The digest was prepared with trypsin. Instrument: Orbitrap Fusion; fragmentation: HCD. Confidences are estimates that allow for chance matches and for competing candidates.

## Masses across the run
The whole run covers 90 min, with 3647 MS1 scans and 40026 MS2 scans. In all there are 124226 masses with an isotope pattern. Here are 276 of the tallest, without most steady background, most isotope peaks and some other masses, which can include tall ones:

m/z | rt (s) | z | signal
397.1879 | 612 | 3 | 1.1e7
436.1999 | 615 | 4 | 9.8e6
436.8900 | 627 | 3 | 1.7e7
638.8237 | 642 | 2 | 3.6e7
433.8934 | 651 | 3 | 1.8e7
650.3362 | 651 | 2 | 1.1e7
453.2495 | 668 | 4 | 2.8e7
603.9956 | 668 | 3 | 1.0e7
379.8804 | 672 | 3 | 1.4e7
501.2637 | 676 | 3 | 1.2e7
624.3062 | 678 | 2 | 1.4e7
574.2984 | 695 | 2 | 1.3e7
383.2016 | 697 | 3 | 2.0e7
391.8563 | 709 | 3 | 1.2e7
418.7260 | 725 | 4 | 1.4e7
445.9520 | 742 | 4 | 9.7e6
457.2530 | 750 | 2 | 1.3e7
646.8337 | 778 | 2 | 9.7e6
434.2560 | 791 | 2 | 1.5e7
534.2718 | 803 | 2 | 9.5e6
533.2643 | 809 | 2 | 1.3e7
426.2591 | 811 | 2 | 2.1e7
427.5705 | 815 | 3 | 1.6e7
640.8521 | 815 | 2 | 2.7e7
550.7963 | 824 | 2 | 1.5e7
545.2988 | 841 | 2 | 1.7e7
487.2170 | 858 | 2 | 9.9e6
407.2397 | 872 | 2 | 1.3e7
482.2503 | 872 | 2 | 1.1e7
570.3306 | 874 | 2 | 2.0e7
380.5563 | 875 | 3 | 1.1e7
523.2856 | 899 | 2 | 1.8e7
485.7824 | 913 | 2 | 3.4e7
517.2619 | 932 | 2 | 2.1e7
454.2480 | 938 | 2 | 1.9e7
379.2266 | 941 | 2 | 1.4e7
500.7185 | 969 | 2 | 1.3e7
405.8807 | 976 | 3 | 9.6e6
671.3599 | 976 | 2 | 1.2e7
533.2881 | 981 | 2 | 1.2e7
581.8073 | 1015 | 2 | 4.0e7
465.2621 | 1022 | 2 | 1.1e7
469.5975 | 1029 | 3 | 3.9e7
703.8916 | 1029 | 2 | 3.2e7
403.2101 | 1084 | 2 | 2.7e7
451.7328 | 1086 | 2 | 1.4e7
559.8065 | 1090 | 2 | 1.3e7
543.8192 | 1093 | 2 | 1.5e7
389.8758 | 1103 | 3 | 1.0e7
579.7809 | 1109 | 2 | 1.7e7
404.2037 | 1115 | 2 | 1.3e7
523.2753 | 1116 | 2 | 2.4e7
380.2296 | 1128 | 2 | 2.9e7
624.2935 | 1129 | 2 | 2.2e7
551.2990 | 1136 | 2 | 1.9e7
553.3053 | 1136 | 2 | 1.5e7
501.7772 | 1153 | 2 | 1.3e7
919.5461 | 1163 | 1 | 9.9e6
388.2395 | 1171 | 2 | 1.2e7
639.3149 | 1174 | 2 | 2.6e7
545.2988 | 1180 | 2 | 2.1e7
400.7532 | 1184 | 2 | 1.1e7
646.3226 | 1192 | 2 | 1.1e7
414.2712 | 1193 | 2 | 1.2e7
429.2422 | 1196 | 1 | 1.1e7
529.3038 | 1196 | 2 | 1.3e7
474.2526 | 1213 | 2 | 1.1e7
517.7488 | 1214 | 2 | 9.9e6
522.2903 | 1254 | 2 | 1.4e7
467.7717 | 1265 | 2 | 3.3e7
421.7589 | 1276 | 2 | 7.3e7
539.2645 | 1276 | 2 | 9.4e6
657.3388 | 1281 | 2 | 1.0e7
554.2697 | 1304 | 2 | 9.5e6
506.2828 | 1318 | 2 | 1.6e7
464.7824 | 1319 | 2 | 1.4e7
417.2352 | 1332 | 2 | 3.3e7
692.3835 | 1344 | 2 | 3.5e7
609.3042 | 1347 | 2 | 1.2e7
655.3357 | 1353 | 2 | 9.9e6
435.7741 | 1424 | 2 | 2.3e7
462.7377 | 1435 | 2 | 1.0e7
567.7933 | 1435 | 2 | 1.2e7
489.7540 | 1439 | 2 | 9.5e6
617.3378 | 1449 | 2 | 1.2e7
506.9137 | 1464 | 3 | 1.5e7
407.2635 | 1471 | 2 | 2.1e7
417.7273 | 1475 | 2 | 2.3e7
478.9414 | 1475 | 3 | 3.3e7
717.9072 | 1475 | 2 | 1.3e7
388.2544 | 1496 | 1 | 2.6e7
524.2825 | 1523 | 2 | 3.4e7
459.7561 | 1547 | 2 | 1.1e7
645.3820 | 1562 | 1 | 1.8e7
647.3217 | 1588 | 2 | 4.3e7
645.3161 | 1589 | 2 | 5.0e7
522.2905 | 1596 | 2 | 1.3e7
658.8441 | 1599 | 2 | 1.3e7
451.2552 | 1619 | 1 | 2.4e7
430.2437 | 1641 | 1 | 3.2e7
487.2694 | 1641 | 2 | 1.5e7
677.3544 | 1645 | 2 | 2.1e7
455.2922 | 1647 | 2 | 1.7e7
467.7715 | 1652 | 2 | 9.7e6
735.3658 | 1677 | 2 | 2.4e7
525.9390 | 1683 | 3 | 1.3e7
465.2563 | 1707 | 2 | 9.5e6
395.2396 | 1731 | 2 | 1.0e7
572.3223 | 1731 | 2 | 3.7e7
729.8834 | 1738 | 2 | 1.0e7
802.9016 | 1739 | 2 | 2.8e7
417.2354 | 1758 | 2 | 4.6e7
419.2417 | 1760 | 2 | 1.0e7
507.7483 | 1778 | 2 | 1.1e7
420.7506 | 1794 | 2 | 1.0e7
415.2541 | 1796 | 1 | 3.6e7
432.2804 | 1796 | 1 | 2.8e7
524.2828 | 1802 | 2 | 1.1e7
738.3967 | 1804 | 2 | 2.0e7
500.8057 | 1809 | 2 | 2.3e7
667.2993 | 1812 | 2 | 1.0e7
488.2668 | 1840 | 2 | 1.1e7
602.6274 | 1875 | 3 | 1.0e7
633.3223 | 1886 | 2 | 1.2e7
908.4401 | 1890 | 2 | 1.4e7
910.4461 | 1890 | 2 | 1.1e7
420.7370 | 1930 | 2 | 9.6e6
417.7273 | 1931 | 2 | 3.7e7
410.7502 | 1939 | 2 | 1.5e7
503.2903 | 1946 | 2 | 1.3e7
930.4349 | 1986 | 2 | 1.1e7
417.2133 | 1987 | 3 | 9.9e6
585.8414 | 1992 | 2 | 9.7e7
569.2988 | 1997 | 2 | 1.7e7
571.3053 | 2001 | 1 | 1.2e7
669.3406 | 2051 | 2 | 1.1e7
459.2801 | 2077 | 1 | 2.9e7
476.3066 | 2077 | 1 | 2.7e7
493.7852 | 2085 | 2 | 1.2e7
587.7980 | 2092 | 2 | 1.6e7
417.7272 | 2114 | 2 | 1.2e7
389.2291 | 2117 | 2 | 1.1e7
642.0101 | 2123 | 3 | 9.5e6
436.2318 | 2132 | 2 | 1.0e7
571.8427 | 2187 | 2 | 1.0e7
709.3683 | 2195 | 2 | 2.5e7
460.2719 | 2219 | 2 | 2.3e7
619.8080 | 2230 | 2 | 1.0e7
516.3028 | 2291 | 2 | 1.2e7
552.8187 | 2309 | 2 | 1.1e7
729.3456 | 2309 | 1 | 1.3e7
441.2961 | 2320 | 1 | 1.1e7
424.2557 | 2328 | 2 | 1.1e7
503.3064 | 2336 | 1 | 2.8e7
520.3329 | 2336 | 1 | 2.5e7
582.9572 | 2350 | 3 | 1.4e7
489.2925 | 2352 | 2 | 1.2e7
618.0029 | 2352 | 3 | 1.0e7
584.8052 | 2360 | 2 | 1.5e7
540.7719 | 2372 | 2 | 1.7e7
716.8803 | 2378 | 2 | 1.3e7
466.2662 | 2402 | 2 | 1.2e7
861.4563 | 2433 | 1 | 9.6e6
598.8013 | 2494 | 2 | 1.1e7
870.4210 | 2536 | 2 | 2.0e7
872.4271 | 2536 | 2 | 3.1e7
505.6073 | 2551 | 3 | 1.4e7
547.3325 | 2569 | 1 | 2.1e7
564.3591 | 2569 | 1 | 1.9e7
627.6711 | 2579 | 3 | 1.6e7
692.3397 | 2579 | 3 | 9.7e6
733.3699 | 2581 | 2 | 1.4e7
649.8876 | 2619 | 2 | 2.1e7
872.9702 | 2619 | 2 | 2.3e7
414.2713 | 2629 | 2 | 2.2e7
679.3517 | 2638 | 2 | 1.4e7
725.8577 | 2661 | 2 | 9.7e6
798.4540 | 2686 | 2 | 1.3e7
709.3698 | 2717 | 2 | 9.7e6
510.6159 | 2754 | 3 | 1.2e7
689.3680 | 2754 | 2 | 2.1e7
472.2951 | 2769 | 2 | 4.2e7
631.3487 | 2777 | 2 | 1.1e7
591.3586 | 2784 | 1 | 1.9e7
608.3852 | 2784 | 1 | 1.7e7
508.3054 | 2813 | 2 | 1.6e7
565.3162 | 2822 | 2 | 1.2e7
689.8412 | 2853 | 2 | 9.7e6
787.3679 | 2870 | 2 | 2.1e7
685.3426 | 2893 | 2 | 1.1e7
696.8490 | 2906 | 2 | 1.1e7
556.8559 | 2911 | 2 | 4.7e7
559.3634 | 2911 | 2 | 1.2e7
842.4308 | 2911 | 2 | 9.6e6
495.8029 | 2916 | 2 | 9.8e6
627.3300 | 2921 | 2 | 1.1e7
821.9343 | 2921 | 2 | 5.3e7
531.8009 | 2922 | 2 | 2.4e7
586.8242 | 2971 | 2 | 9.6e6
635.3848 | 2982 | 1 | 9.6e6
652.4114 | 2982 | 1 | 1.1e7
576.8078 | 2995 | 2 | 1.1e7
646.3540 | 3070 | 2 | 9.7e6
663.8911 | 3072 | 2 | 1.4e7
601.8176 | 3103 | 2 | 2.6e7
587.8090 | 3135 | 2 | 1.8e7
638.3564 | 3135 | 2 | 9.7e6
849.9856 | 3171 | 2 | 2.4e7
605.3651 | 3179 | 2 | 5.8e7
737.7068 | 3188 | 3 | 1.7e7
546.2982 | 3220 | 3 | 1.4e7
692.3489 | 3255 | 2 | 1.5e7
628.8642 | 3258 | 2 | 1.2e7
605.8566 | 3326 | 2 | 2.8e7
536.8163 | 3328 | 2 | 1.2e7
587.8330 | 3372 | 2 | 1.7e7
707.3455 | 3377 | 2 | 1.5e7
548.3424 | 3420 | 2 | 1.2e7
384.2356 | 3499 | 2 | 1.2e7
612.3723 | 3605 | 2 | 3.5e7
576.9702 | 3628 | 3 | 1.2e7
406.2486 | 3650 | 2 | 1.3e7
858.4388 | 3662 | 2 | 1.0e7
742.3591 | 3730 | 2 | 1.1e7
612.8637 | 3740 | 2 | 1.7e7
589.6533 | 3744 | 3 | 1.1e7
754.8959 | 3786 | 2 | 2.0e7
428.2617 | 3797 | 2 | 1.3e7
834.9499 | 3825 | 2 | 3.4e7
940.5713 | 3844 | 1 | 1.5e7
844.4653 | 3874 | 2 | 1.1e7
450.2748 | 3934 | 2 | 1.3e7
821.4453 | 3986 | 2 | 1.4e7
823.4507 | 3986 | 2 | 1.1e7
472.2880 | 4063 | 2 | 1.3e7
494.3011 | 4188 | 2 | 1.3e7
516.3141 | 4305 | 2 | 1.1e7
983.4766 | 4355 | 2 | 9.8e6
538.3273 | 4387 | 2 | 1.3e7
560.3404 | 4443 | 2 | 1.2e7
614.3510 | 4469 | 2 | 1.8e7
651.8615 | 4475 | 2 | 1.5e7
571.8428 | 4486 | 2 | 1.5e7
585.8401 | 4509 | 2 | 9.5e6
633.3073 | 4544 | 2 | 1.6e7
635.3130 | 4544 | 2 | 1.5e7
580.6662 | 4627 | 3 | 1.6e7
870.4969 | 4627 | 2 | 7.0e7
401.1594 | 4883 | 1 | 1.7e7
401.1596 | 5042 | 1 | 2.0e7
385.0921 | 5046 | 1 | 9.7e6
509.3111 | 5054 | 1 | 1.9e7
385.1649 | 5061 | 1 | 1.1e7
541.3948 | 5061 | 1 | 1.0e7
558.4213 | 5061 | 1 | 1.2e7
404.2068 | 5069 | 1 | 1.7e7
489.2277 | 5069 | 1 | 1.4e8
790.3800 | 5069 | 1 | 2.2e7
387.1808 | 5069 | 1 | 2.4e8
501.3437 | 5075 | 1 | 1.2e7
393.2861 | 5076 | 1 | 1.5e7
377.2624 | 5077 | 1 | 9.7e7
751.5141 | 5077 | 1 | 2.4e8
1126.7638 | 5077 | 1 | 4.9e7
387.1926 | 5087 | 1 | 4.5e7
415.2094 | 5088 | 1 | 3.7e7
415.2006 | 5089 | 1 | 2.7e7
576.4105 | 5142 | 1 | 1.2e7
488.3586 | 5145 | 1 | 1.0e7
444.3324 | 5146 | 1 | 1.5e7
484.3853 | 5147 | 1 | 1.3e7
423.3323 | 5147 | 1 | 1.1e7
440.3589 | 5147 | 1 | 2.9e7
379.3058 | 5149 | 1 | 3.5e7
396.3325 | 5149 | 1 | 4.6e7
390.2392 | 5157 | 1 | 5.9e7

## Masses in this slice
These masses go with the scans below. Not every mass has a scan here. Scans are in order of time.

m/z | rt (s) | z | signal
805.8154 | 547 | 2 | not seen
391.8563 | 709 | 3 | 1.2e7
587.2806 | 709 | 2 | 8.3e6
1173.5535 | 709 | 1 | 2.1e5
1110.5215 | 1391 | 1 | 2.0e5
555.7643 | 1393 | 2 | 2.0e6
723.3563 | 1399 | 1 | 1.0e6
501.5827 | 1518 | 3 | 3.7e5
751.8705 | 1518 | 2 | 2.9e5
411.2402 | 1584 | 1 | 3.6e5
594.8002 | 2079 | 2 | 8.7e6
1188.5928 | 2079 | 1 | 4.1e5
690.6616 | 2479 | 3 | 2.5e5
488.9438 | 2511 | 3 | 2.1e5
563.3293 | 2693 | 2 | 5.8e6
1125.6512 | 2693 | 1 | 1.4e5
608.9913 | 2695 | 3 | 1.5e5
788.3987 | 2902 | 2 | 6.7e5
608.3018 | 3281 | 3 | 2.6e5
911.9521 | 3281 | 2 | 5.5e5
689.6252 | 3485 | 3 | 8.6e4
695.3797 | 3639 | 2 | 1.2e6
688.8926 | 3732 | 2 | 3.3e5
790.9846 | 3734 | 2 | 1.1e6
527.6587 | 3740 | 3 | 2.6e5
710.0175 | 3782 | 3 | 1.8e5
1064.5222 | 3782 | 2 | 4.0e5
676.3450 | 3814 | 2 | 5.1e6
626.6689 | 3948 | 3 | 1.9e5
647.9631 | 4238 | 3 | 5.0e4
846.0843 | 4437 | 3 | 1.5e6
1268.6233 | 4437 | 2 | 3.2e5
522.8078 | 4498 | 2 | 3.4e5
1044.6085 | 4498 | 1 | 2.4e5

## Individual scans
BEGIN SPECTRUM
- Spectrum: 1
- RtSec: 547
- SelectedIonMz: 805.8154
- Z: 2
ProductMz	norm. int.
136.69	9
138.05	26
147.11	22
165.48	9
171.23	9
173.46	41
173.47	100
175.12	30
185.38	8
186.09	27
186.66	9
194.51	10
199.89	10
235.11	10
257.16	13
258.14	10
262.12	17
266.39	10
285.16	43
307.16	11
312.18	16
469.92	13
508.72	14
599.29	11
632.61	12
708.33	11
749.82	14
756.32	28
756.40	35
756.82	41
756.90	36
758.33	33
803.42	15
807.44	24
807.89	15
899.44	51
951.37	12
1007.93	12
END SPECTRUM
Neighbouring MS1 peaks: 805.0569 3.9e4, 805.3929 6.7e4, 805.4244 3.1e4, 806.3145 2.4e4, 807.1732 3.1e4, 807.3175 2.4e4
Hits: no peptide assigned

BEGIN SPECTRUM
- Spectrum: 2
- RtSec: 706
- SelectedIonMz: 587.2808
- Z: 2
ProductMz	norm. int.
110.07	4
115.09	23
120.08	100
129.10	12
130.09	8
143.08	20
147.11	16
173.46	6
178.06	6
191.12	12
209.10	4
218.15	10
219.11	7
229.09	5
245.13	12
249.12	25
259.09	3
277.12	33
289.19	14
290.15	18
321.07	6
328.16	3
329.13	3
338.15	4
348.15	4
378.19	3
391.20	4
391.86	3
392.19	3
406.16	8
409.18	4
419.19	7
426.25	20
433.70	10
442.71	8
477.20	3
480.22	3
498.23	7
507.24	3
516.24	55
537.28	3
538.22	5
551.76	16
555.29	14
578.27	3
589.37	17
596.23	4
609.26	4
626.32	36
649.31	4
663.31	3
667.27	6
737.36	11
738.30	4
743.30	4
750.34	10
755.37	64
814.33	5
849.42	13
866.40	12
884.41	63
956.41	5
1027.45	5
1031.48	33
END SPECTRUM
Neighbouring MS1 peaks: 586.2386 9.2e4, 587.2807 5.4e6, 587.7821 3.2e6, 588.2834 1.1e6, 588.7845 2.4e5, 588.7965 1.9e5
Hits:
1. AAFEEAEHAAK (prob. 99%)
Peak assignments:
- Imm-H, 110.07
- a(2), 115.09
- Imm-F, 120.08
- y(1)-H2O, 129.10
- y(1)-NH3, 130.09
- b(2), 143.08
- y(1), 147.11
- internal AF-CO, 191.12
- internal HA, 209.10
- y(2), 218.15
- internal AF, 219.11
- internal FE-CO, 249.12
- internal EE, 259.09
- internal FE, 277.12
- y(3), 289.19
- b(3), 290.15
- internal AEH, 338.15
- internal AFE, 348.15
- y(7)²⁺, 378.19
- a(4), 391.20
- internal FEE, 406.16
- internal AEHA, 409.18
- b(4), 419.19
- y(4), 426.25
- y(8)-H2O²⁺, 433.70
- y(8)²⁺, 442.71
- internal AFEE, 477.20
- y(9)-H2O²⁺, 507.24
- y(9)²⁺, 516.24
- y(5)-H2O, 537.28
- y(10)²⁺, 551.76
- y(5), 555.29
- p-H2O²⁺, 578.27
- y(6), 626.32
- y(7)-H2O, 737.36
- y(7), 755.37
- y(8)-H2O, 866.40
- y(8), 884.41
- b(9), 956.41
- b(10), 1027.45
- y(9), 1031.48

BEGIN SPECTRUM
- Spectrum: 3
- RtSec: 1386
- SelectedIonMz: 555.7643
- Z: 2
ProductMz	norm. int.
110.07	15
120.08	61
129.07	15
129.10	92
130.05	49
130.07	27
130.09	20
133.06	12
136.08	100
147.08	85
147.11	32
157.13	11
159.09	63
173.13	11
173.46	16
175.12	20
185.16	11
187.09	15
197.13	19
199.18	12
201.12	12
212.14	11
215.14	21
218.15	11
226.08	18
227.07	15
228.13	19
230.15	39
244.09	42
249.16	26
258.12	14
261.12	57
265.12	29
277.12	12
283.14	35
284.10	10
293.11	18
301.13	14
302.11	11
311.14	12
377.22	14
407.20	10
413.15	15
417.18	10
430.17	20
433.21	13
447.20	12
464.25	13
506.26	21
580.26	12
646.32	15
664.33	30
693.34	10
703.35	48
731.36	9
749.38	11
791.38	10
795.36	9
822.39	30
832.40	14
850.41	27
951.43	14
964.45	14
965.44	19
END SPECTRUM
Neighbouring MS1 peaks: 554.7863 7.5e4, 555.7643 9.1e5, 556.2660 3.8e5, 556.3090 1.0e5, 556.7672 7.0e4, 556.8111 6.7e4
Hits:
1. TKFESAWNQ (prob. 99%)
Peak assignments:
- Imm-F, 120.08
- y(1)-H2O, 129.07
- y(1)-NH3, 130.05
- y(1), 147.08
- Imm-W, 159.09
- b(2)-H2O, 212.14
- b(2), 230.15
- y(2)-NH3, 244.09
- y(2), 261.12
- b(3), 377.22
- y(3)-NH3, 430.17
- y(3), 447.20
- b(4), 506.26
- b(6)-H2O, 646.32
- b(6), 664.33
- b(7)-H2O, 832.40
- b(7), 850.41
- b(8), 964.45

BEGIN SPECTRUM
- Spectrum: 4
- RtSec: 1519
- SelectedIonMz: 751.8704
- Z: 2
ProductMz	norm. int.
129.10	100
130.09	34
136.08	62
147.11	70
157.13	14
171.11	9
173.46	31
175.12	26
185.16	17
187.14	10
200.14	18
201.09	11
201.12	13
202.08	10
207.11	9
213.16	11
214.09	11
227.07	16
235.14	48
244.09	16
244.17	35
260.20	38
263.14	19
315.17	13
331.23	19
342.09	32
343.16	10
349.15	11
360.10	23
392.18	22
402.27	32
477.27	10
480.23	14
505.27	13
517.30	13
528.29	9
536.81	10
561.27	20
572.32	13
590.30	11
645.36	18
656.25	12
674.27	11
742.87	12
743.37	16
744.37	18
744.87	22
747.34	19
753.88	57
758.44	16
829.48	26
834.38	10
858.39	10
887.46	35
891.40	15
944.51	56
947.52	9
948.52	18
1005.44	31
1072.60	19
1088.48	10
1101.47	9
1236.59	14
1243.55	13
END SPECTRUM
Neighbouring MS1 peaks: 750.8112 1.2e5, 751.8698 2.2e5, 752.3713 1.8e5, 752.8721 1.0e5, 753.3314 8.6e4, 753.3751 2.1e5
Hits:
1. EDDAKDAIQDAAIK (prob. 99%)
Peak assignments:
- y(1)-H2O, 129.10
- y(1)-NH3, 130.09
- y(1), 147.11
- b(2)-H2O, 227.07
- y(2), 260.20
- internal DAK, 315.17
- y(3), 331.23
- b(3)-H2O, 342.09
- b(3), 360.10
- y(4), 402.27
- y(5), 517.30
- y(10)-NH3²⁺, 528.29
- y(10)²⁺, 536.81
- y(11)²⁺, 572.32
- y(6), 645.36
- b(6)-H2O, 656.25
- b(6), 674.27
- p-H2O²⁺, 742.87
- p-H2O²⁺ M+1, 743.37
- y(7), 758.44
- y(8), 829.48
- b(8), 858.39
- y(9), 944.51
- y(10), 1072.60
- b(10), 1101.47
- b(12), 1243.55
Looks chimeric with: NSFM(+15.99)NGSWGAEER/2 at m/z 750.81, with y(1) 175.12, b(2) 202.08, b(3) 349.15, y(5) 561.27, y(6) 747.34, y(7) 834.38, y(8) 891.40, y(9) 1005.44

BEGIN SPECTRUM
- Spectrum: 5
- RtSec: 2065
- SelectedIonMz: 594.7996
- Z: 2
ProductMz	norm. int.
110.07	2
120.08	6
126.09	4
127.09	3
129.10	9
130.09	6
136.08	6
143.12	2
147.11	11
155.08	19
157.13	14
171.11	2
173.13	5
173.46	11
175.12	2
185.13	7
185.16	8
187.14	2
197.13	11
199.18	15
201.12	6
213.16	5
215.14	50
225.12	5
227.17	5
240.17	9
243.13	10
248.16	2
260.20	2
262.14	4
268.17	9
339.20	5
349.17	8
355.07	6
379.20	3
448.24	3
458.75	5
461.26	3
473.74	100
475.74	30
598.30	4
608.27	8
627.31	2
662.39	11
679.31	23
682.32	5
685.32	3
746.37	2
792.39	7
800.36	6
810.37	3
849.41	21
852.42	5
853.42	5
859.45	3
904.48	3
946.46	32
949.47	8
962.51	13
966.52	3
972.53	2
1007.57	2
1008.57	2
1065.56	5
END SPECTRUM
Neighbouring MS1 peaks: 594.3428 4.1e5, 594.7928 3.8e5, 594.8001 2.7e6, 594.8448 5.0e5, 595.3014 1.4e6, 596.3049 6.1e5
Hits:
1. ELPGIAC(+57.02)VSDK (prob. 99%)
Peak assignments:
- internal PG-CO, 127.09
- y(1)-H2O, 129.10
- y(1)-NH3, 130.09
- internal GI-CO, 143.12
- y(1), 147.11
- internal PG, 155.08
- internal IA-CO, 157.13
- internal GI, 171.11
- internal IA, 185.13
- a(2), 215.14
- b(2)-H2O, 225.12
- b(2), 243.13
- y(2), 262.14
- internal LPG, 268.17
- internal PGIA, 339.20
- y(3), 349.17
- b(4)-H2O, 379.20
- y(4), 448.24
- y(9)²⁺, 473.74
- internal PGIAC(+57.02)V, 598.30
- y(5), 608.27
- y(6), 679.31
- y(7), 792.39
- y(8), 849.41
- y(9), 946.46

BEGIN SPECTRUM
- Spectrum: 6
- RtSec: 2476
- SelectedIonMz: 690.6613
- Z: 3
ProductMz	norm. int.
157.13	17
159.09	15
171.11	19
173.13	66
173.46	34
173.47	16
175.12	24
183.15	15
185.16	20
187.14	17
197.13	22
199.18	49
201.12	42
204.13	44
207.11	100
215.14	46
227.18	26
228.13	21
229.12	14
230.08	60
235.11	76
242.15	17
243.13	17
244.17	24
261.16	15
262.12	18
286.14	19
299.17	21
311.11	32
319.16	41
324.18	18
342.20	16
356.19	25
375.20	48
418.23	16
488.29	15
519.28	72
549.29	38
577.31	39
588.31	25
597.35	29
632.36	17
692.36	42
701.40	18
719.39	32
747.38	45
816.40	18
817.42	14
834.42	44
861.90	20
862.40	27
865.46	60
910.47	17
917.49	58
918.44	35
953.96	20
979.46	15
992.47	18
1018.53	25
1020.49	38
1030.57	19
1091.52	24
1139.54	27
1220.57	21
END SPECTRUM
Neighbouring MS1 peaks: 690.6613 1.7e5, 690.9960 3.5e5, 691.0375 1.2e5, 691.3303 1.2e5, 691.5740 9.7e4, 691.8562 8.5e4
Hits:
1. YALC(+57.02)DKVEAGEDSITVDGK (prob. 99%)
Peak assignments:
- y(2), 204.13
- a(2), 207.11
- b(2), 235.11
- y(3), 319.16
- y(4), 418.23
- y(5), 519.28
- y(6), 632.36
- y(7), 719.39
- y(8), 834.42
- y(16)²⁺, 861.90
- y(16)²⁺ M+1, 862.40
- y(17)²⁺, 918.44
- y(18)²⁺, 953.96
- b(8), 979.46
- y(10), 1020.49
- y(11), 1091.52
- y(12), 1220.57

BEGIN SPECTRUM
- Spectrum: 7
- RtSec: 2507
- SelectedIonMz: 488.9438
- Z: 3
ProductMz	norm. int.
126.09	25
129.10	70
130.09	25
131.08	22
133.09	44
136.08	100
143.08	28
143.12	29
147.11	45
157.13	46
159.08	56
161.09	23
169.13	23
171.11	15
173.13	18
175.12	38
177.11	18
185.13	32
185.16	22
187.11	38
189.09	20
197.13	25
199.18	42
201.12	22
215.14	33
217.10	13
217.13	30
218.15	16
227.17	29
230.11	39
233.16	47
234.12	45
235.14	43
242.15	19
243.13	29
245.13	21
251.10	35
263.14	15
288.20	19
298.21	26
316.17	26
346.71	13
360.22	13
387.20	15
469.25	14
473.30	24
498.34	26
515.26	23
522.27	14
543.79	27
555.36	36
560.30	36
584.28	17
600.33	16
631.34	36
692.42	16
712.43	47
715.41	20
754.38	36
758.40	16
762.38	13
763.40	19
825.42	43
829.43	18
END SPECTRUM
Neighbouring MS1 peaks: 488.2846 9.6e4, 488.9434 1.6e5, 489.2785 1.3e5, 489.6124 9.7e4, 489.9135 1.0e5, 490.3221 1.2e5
Hits:
1. TGALLAIAGIDHNAK (prob. 99%)
Peak assignments:
- y(1)-H2O, 129.10
- y(1)-NH3, 130.09
- a(2), 131.08
- y(1), 147.11
- b(2), 159.08
- y(2)-NH3, 201.12
- y(2), 218.15
- b(3), 230.11
- y(4), 469.25
- y(5), 584.28
- y(7), 754.38
- y(8), 825.42

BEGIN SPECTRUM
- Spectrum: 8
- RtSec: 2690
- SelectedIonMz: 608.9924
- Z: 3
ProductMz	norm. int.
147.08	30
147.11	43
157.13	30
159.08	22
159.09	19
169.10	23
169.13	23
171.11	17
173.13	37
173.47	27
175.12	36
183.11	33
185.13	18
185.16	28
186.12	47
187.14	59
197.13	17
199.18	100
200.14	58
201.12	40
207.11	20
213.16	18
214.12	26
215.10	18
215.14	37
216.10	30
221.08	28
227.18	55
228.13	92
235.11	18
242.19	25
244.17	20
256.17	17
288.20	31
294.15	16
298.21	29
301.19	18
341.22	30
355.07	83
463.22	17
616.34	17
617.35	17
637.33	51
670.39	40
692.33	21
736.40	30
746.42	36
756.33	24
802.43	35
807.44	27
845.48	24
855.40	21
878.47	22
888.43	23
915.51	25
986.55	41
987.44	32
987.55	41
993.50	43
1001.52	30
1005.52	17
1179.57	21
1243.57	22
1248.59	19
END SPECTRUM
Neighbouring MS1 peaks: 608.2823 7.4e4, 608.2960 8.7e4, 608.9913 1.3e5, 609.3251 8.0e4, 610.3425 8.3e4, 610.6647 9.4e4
Hits:
1. INLLKPYQVTM(+15.99)DVM(+15.99)K (prob. 99%)
Peak assignments:
- y(1), 147.11
- a(2), 200.14
- b(2), 228.13
- y(2), 294.15
- b(3), 341.22
- y(6)-CH4SO, 692.33
- y(6), 756.33
- y(7), 855.40
- y(10)-CH4SO, 1179.57
- y(10), 1243.57

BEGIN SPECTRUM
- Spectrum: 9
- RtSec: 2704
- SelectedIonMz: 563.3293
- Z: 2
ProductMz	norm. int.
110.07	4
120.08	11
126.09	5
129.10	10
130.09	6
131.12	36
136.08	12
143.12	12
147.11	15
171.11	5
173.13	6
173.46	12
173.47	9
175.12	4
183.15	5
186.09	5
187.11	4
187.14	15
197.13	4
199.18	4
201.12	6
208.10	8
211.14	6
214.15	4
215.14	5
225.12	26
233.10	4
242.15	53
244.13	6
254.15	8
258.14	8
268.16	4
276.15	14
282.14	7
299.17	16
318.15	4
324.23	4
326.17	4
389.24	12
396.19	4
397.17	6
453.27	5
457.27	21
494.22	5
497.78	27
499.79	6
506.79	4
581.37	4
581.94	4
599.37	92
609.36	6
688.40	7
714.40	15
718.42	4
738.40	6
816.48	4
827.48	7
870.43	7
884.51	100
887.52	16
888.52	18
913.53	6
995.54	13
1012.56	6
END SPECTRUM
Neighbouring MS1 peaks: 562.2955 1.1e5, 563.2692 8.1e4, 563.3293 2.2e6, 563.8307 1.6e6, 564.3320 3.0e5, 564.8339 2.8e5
Hits:
1. IQGIDPLLEK (prob. 99%)
Peak assignments:
- y(1)-H2O, 129.10
- y(1)-NH3, 130.09
- internal GI-CO, 143.12
- y(1), 147.11
- internal GI, 171.11
- internal PL-CO, 183.15
- internal QG, 186.09
- internal PL, 211.14
- a(2), 214.15
- b(2)-NH3, 225.12
- b(2), 242.15
- y(2)-H2O, 258.14
- y(2), 276.15
- b(3)-NH3, 282.14
- b(3), 299.17
- internal PLL, 324.23
- internal IDP, 326.17
- y(3), 389.24
- internal PLLE, 453.27
- y(9)-H2O²⁺, 497.78
- y(9)²⁺, 506.79
- y(5)-H2O, 581.37
- y(5), 599.37
- y(6), 714.40
- y(7), 827.48
- y(8), 884.51
- y(9)-NH3, 995.54
- y(9), 1012.56

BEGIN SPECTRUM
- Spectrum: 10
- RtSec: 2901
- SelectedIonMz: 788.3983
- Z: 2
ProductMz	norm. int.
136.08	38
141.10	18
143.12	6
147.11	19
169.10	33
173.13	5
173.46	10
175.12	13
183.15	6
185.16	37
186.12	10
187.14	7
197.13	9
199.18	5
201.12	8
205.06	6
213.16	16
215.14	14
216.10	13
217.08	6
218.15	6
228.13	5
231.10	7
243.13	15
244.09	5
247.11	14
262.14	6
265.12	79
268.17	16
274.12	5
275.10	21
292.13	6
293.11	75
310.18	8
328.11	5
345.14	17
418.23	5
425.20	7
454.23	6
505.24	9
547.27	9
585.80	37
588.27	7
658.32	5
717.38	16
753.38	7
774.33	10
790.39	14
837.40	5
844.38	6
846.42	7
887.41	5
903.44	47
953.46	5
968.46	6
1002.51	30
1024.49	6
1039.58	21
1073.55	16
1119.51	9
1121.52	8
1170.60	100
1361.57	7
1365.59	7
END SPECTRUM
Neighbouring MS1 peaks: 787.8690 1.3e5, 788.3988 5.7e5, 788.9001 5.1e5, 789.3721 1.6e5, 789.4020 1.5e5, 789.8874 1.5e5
Hits:
1. EYIPAVGEGIEEAAK (prob. 99%)
Peak assignments:
- Imm-Y, 136.08
- internal PA-CO, 141.10
- y(1), 147.11
- internal PA, 169.10
- y(2)-NH3, 201.12
- internal IE-CO, 215.14
- y(2), 218.15
- internal AVG, 228.13
- internal IE, 243.13
- internal GEG, 244.09
- a(2), 265.12
- internal PAV, 268.17
- b(2)-H2O, 275.10
- b(2), 293.11
- y(4), 418.23
- internal PAVGE, 454.23
- y(5), 547.27
- y(12)²⁺, 585.80
- y(7), 717.38
- y(8), 846.42
- y(9), 903.44
- y(10), 1002.51
- y(11), 1073.55
- y(12), 1170.60
Looks chimeric with: VLTDEELADYYDK/2 at m/z 787.37, with b(2) 213.16, y(2) 262.14, y(3) 425.20, y(4) 588.27, y(6) 774.33, y(7) 887.41, y(11) 1361.57

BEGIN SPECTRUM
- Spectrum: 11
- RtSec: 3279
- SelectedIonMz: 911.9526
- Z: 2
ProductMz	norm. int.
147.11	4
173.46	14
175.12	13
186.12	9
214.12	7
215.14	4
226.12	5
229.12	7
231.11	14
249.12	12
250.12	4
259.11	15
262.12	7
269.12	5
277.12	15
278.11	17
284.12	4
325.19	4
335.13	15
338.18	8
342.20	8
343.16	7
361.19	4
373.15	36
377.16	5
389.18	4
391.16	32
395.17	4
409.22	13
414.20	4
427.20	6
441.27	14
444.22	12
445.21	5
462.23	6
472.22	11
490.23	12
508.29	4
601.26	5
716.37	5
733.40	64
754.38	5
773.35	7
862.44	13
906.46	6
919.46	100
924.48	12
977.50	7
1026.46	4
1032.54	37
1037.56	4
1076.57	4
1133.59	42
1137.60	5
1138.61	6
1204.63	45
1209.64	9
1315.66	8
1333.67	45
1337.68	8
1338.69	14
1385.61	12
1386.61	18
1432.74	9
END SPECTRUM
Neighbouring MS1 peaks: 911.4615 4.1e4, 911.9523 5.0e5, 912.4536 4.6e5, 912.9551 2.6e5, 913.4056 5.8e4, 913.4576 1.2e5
Hits:
1. EFNVEATIGEPQVAYR (prob. 99%)
Peak assignments:
- y(1), 175.12
- internal NV-CO, 186.12
- internal NV, 214.12
- internal TI, 215.14
- internal PQ, 226.12
- internal VE, 229.12
- a(2), 249.12
- b(2)-H2O, 259.11
- internal FN, 262.12
- b(2), 277.12
- internal GEP, 284.12
- internal PQV, 325.19
- y(2), 338.18
- internal NVE, 343.16
- internal FNV, 361.19
- b(3)-H2O, 373.15
- b(3), 391.16
- y(3), 409.22
- internal NVEA, 414.20
- a(4), 462.23
- b(4)-H2O, 472.22
- b(4), 490.23
- y(4), 508.29
- b(5)-H2O, 601.26
- y(6)-NH3, 716.37
- y(6), 733.40
- b(7)-H2O, 773.35
- y(7), 862.44
- y(8), 919.46
- y(9), 1032.54
- y(10), 1133.59
- y(11), 1204.63
- y(12)-H2O, 1315.66
- y(12), 1333.67
- y(13), 1432.74

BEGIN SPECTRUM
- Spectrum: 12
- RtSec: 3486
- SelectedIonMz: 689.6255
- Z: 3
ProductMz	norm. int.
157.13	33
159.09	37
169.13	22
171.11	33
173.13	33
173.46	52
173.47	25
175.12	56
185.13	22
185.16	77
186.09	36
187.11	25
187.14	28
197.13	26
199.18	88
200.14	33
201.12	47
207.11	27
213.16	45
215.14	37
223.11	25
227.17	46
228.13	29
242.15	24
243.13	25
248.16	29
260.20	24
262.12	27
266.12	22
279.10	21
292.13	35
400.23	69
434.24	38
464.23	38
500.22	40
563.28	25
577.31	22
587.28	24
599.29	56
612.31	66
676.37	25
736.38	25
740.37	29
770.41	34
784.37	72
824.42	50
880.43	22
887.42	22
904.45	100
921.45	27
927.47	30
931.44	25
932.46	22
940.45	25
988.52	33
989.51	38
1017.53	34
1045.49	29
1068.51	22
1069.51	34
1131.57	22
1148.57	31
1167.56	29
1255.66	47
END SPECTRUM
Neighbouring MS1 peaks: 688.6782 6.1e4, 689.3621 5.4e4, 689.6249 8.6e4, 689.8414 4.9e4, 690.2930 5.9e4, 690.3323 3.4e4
Hits:
1. ANFEGEC(+57.02)SEVGM(+15.99)YLAM(+15.99)AR (prob. 90%)
Peak assignments:
- y(1), 175.12
- b(2), 186.09
- y(4)-CH4SO, 400.23
- y(4), 464.23
- y(5), 577.31
- y(6), 740.37
- y(8)-CH4SO, 880.43
- y(7), 887.42

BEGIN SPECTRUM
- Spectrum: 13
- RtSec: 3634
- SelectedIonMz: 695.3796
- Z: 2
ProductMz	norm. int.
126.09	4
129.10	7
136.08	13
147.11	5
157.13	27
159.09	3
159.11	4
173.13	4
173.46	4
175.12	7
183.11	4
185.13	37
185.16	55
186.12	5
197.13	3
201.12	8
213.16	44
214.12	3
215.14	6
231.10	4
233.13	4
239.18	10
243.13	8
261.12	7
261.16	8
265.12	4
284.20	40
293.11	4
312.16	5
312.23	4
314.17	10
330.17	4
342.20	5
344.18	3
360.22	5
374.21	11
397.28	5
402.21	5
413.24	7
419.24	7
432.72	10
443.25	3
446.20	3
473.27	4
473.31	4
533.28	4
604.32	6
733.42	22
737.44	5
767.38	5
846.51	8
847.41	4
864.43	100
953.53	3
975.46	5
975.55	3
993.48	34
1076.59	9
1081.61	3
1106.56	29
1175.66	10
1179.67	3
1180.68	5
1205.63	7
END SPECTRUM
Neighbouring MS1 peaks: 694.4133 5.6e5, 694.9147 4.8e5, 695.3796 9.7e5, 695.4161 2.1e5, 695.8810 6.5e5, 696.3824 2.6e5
Hits:
1. ALVIEPYANPFR (prob. 99%)
Peak assignments:
- Imm-Y, 136.08
- a(2), 157.13
- y(1), 175.12
- b(2), 185.13
- internal LV-CO, 185.16
- internal LV, 213.16
- internal IE-CO, 215.14
- internal PY-CO, 233.13
- internal IE, 243.13
- internal PY, 261.12
- b(3), 284.20
- internal VIE, 342.20
- b(4), 397.28
- y(3)-NH3, 402.21
- y(3), 419.24
- y(7)²⁺, 432.72
- internal PYAN, 446.20
- y(4), 533.28
- y(5), 604.32
- y(6), 767.38
- y(7)-NH3, 847.41
- y(7), 864.43
- y(8)-H2O, 975.46
- y(8), 993.48
- y(9), 1106.56
- y(10), 1205.63

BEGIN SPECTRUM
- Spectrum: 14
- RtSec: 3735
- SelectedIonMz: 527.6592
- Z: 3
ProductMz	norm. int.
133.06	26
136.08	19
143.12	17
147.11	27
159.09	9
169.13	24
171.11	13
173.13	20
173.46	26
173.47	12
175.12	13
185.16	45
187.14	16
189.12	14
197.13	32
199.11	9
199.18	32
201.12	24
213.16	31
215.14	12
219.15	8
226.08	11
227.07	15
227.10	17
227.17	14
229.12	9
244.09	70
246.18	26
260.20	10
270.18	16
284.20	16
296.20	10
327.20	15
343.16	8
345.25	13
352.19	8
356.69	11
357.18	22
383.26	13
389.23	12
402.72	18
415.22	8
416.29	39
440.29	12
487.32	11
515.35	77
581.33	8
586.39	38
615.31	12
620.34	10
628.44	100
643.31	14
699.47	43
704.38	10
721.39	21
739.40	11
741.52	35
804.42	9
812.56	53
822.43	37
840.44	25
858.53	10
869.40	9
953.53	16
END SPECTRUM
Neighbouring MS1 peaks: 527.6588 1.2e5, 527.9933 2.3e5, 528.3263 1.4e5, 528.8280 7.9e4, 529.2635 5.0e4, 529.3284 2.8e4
Hits:
1. VPVPTGSTTLLVAVVK (prob. 99%)
Peak assignments:
- y(1), 147.11
- a(2), 169.13
- y(3)²⁺, 173.13
- b(2), 197.13
- y(2), 246.18
- internal VAV, 270.18
- internal LVA, 284.20
- b(3), 296.20
- internal PTGS, 343.16
- y(3), 345.25
- internal LVAV, 383.26
- y(4), 416.29
- y(5), 515.35
- b(7)-H2O, 620.34
- y(6), 628.44
- b(8)-H2O, 721.39
- b(8), 739.40
- y(7), 741.52
- b(9)-H2O, 822.43
- b(9), 840.44
- b(10), 953.53

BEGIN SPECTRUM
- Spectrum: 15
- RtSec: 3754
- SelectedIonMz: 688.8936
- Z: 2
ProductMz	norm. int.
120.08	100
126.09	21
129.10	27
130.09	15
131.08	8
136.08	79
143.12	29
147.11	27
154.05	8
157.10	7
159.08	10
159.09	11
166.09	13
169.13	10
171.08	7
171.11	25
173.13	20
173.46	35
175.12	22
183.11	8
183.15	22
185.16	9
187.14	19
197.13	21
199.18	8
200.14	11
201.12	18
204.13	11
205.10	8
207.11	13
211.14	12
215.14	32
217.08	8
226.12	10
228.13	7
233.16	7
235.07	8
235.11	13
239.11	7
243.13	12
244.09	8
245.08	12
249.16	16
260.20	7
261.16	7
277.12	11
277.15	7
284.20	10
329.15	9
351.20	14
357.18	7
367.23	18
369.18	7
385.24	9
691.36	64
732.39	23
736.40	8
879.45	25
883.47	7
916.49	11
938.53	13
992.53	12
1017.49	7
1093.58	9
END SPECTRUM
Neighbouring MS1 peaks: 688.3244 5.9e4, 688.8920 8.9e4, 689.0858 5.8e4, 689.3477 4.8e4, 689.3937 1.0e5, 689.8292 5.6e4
Hits:
1. AVITLFGATGDLAK (prob. 90%)
Peak assignments:
- Imm-F, 120.08
- y(1)-H2O, 129.10
- y(1)-NH3, 130.09
- a(2), 143.12
- y(1), 147.11
- b(2), 171.11
- y(2)-H2O, 200.14
- y(2)-NH3, 201.12
- b(3), 284.20
- internal GDLA, 357.18
- b(4)-H2O, 367.23
- b(4), 385.24
- y(8), 732.39
- y(9), 879.45
- y(10), 992.53
- y(11), 1093.58

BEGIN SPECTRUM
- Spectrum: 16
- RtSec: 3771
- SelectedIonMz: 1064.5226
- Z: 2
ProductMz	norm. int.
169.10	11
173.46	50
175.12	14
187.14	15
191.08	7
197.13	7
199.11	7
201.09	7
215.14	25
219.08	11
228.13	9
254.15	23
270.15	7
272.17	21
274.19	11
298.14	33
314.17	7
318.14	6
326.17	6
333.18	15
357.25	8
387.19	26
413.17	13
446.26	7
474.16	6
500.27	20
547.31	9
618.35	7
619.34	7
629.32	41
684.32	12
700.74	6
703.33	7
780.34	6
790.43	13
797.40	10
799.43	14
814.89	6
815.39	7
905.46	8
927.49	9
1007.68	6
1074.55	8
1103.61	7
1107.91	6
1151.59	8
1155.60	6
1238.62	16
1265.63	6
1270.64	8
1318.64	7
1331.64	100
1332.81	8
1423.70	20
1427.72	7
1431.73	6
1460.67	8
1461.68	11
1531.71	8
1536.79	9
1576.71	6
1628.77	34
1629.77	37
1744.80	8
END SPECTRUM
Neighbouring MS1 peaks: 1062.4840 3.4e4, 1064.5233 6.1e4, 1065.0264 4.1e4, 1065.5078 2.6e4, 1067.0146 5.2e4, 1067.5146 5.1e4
Hits:
1. ITGLDPAEPC(+57.02)FQGLPEEVR (prob. 98%)
Peak assignments:
- internal PA, 169.10
- y(1), 175.12
- a(2), 187.14
- b(2)-H2O, 197.13
- internal AE, 201.09
- b(2), 215.14
- b(3)-H2O, 254.15
- y(2), 274.19
- internal PAE, 298.14
- internal TGLD, 387.19
- internal DPAE, 413.17
- b(5), 500.27
- y(5), 629.32
- b(8), 797.40
- y(7), 799.43
- y(14)²⁺, 814.89
- y(14)²⁺ M+1, 815.39
- y(8), 927.49
- y(9), 1074.55
- y(11), 1331.64
- y(12), 1460.67
- y(12) M+1, 1461.68
- y(13), 1531.71
- y(14), 1628.77
- y(14) M+1, 1629.77

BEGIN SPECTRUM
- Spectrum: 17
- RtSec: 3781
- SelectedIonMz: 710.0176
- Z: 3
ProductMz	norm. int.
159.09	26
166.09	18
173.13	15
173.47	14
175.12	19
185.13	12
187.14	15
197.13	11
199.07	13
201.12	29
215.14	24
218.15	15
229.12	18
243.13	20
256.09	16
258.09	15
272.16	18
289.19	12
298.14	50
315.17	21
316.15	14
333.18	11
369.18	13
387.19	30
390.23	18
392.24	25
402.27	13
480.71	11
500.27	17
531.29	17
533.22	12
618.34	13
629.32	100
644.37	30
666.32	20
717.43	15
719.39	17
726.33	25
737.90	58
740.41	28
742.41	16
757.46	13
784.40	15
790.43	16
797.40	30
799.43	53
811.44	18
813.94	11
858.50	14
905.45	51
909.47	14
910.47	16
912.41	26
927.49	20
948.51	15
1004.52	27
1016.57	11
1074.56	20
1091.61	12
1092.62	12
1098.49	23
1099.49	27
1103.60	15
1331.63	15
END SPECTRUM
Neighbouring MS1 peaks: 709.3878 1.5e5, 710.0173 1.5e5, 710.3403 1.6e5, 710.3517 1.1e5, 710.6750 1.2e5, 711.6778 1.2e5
Same neutral mass as scan 16, in a different charge state and at about the same time. Recurring here: that scan's b(5), b(8), y(1), y(5), y(7), y(8), y(9) and y(11).
Hits:
1. ITGLDPAEPC(+57.02)FQGLPEEVR (prob. 99%)
Peak assignments:
- y(1), 175.12
- a(2), 187.14
- b(2)-H2O, 197.13
- b(2), 215.14
- b(3), 272.16
- internal PAE, 298.14
- y(5)²⁺, 315.17
- internal TGLD, 387.19
- b(5), 500.27
- internal PC(+57.02)FQ, 533.22
- y(5), 629.32
- y(11)²⁺, 666.32
- y(6), 742.41
- b(8), 797.40
- y(7), 799.43
- y(8)-NH3, 910.47
- y(8), 927.49
- y(9), 1074.56
- y(11), 1331.63

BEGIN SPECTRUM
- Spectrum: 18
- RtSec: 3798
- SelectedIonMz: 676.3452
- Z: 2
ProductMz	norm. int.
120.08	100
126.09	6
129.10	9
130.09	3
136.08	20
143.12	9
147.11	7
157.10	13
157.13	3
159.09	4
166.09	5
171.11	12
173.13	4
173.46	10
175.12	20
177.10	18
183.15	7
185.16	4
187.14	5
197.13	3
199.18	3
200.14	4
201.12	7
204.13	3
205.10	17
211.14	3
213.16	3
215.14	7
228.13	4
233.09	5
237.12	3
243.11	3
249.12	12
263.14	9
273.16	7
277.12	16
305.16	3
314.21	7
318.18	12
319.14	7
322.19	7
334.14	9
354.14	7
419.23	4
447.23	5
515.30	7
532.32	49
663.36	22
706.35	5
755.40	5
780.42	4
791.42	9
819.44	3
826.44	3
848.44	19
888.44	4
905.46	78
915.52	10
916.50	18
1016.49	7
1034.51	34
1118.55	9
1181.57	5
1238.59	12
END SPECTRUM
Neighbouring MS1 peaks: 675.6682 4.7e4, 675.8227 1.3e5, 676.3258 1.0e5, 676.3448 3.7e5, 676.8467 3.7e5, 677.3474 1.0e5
Hits:
1. LGFEGGQMPLFR (prob. 99%)
Peak assignments:
- Imm-F, 120.08
- a(2), 143.12
- b(2), 171.11
- y(1), 175.12
- internal GF-CO, 177.10
- internal PL-CO, 183.15
- internal GF, 205.10
- internal PL, 211.14
- internal GGQ, 243.11
- internal FE-CO, 249.12
- internal FE, 277.12
- y(2)-NH3, 305.16
- b(3), 318.18
- y(2), 322.19
- internal GFE, 334.14
- y(4)-NH3, 515.30
- y(4), 532.32
- y(5), 663.36
- y(6), 791.42
- y(7), 848.44
- y(8)-NH3, 888.44
- y(8), 905.46
- y(9)-H2O, 1016.49
- y(9), 1034.51
- y(10), 1181.57
- y(11), 1238.59

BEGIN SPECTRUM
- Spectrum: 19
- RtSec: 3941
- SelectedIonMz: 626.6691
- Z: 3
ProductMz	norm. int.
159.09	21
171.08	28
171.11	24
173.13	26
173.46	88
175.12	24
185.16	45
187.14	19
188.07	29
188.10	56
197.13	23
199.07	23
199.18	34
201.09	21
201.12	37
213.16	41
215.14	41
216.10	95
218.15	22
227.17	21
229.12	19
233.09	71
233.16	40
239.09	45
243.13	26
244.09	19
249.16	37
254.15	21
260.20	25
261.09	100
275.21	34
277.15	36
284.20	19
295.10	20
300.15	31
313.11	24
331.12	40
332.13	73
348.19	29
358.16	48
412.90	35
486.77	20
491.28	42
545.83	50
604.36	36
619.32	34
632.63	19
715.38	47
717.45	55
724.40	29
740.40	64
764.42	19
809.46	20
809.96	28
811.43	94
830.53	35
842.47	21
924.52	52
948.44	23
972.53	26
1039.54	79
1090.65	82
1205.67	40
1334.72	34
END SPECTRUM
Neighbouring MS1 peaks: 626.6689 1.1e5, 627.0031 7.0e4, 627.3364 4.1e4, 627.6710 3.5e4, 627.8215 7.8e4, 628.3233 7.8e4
Hits:
1. MEAVLEDPYILITDKK (prob. 99%)
Peak assignments:
- a(2), 233.09
- b(2), 261.09
- y(2), 275.21
- internal AVL, 284.20
- internal EAV, 300.15
- b(3), 332.13
- internal LED, 358.16
- y(4), 491.28
- y(9)²⁺, 545.83
- y(5), 604.36
- y(6), 717.45
- y(12)²⁺, 724.40
- y(14)²⁺, 809.46
- y(14)²⁺ M+1, 809.96
- y(7), 830.53
- y(9), 1090.65
- y(10), 1205.67
- y(11), 1334.72

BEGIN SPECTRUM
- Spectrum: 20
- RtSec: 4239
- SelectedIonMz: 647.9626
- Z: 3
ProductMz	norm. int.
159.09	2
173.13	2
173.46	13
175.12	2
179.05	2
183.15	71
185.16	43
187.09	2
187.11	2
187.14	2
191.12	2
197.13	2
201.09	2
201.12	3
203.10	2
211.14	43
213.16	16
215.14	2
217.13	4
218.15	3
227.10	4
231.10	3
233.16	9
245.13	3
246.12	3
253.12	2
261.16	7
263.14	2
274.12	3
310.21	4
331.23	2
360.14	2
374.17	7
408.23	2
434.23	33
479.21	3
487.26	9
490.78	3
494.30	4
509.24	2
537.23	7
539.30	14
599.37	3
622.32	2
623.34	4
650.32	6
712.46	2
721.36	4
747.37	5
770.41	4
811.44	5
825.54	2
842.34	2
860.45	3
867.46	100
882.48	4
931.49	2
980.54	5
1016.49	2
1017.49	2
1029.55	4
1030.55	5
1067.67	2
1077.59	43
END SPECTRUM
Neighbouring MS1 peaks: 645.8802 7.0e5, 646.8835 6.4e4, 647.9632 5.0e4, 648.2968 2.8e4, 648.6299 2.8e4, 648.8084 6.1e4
Hits:
1. EALVEAVAETSEEFM(+15.99)DR (prob. 60%)
2. another sequence or form (prob. 40%)
Peak assignments:
- y(1), 175.12
- b(2), 201.09
- y(6), 842.34

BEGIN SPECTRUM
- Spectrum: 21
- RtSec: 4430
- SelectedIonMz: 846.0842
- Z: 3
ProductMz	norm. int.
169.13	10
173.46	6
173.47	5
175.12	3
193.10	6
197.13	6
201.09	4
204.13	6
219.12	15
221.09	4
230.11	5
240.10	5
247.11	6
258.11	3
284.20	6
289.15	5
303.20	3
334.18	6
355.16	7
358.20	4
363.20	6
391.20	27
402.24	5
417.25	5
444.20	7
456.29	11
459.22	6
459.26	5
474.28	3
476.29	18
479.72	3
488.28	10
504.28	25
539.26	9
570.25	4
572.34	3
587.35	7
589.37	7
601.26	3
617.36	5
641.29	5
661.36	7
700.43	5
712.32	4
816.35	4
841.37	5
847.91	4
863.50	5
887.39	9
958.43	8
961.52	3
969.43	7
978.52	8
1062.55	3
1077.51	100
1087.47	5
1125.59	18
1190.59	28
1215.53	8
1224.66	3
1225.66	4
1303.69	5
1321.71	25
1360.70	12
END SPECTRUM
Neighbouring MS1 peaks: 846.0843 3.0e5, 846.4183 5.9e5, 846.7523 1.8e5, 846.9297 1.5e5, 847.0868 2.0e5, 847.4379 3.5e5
Hits:
1. MVPQESQSAEQPVFDYLVANVGK (prob. 99%)
Peak assignments:
- y(2), 204.13
- internal LVA, 284.20
- y(3), 303.20
- internal PQE, 355.16
- y(4), 417.25
- internal PVFD, 459.22
- y(5), 488.28
- internal PQESQ, 570.25
- y(6), 587.35
- y(12)²⁺, 661.36
- y(7), 700.43
- y(8), 863.50
- b(8), 887.39
- b(9), 958.43
- y(9), 978.52
- b(10), 1087.47
- y(10), 1125.59
- b(11), 1215.53
- y(11), 1224.66
- y(11) M+1, 1225.66
- y(12)-H2O, 1303.69
- y(12), 1321.71

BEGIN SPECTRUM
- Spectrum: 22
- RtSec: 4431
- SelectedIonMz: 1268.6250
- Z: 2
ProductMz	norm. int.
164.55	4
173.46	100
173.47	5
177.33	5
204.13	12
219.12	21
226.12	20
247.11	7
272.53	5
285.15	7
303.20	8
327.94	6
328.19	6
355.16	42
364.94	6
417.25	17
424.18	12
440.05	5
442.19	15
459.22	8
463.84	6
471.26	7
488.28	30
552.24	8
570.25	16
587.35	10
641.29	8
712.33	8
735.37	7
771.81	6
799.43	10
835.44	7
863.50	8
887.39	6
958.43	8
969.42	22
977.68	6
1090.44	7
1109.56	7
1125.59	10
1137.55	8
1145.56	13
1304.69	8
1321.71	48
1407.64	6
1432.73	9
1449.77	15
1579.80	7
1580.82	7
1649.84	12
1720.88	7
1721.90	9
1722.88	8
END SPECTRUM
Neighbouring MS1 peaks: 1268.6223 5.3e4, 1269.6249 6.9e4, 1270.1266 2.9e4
Same neutral mass as scan 21, at another charge and at about the same time. Shared peaks include that scan's y(2), y(3), y(4), y(5), y(6), y(8), y(10) and y(12).
Hits:
1. MVPQESQSAEQPVFDYLVANVGK (prob. 99%)
Peak assignments:
- y(2), 204.13
- internal VAN, 285.15
- y(3), 303.20
- internal PQE, 355.16
- y(4), 417.25
- internal PQES, 442.19
- internal PVFD, 459.22
- y(5)-NH3, 471.26
- y(5), 488.28
- internal PQESQ, 570.25
- y(6), 587.35
- internal PVFDYL, 735.37
- y(8), 863.50
- b(8), 887.39
- b(9), 958.43
- y(10), 1125.59
- y(12)-NH3, 1304.69
- y(12), 1321.71
- y(13)-NH3, 1432.73
- y(13), 1449.77
- y(15), 1649.84

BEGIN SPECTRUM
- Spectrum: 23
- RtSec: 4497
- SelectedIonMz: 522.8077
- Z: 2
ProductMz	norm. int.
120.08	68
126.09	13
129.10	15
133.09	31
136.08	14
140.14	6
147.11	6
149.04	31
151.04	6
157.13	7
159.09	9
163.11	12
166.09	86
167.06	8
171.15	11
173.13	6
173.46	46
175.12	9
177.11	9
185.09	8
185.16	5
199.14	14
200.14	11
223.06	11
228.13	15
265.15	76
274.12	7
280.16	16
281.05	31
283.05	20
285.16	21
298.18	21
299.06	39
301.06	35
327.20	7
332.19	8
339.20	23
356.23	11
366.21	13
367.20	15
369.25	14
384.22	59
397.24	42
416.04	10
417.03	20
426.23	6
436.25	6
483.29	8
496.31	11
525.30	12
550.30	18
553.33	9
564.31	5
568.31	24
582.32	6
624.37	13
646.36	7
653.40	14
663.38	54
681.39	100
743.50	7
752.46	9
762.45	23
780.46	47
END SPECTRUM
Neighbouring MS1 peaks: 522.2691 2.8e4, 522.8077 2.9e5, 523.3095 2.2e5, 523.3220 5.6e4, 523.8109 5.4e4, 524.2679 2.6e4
Hits:
1. QVGVPSIVVF (prob. 99%)
Peak assignments:
- Imm-F, 120.08
- y(1), 166.09
- internal VV-CO, 171.15
- internal PS, 185.09
- internal VV, 199.14
- a(2), 200.14
- b(2), 228.13
- y(2), 265.15
- internal PSI-H2O, 280.16
- b(3), 285.16
- internal PSI, 298.18
- a(4), 356.23
- b(4)-H2O, 366.21
- b(4)-NH3, 367.20
- b(4), 384.22
- internal VPSI, 397.24
- internal PSIVV, 496.31
- b(6)-H2O, 550.30
- b(6), 568.31
- a(7), 653.40
- b(7)-H2O, 663.38
- b(7), 681.39
- a(8), 752.46
- b(8)-H2O, 762.45
- b(8), 780.46

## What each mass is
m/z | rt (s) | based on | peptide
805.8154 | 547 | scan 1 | no label
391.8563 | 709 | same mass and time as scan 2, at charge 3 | AAFEEAEHAAK
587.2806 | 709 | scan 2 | AAFEEAEHAAK
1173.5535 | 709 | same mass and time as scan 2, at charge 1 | AAFEEAEHAAK
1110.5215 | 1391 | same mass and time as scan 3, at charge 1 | TKFESAWNQ
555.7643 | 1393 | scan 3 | TKFESAWNQ
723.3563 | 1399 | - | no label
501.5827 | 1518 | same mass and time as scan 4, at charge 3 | EDDAKDAIQDAAIK
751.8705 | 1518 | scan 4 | EDDAKDAIQDAAIK
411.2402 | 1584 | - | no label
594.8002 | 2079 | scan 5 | ELPGIAC(+57.02)VSDK
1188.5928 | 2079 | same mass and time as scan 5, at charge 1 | ELPGIAC(+57.02)VSDK
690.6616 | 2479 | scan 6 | YALC(+57.02)DKVEAGEDSITVDGK
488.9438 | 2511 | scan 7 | TGALLAIAGIDHNAK
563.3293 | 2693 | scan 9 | IQGIDPLLEK
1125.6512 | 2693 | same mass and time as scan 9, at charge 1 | IQGIDPLLEK
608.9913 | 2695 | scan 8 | INLLKPYQVTM(+15.99)DVM(+15.99)K
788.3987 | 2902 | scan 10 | EYIPAVGEGIEEAAK
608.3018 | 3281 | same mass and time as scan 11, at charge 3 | EFNVEATIGEPQVAYR
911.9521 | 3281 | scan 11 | EFNVEATIGEPQVAYR
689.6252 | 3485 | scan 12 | ANFEGEC(+57.02)SEVGM(+15.99)YLAM(+15.99)AR
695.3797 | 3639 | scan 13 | ALVIEPYANPFR
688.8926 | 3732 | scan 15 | AVITLFGATGDLAK
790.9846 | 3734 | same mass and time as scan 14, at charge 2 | VPVPTGSTTLLVAVVK
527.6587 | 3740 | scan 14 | VPVPTGSTTLLVAVVK
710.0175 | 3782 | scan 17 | ITGLDPAEPC(+57.02)FQGLPEEVR
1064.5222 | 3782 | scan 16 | ITGLDPAEPC(+57.02)FQGLPEEVR
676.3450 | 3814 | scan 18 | LGFEGGQMPLFR
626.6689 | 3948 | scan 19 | MEAVLEDPYILITDKK
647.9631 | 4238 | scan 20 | EALVEAVAETSEEFM(+15.99)DR (uncertain)
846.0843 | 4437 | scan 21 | MVPQESQSAEQPVFDYLVANVGK
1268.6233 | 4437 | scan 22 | MVPQESQSAEQPVFDYLVANVGK
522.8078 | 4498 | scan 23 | QVGVPSIVVF
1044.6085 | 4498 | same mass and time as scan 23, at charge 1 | QVGVPSIVVF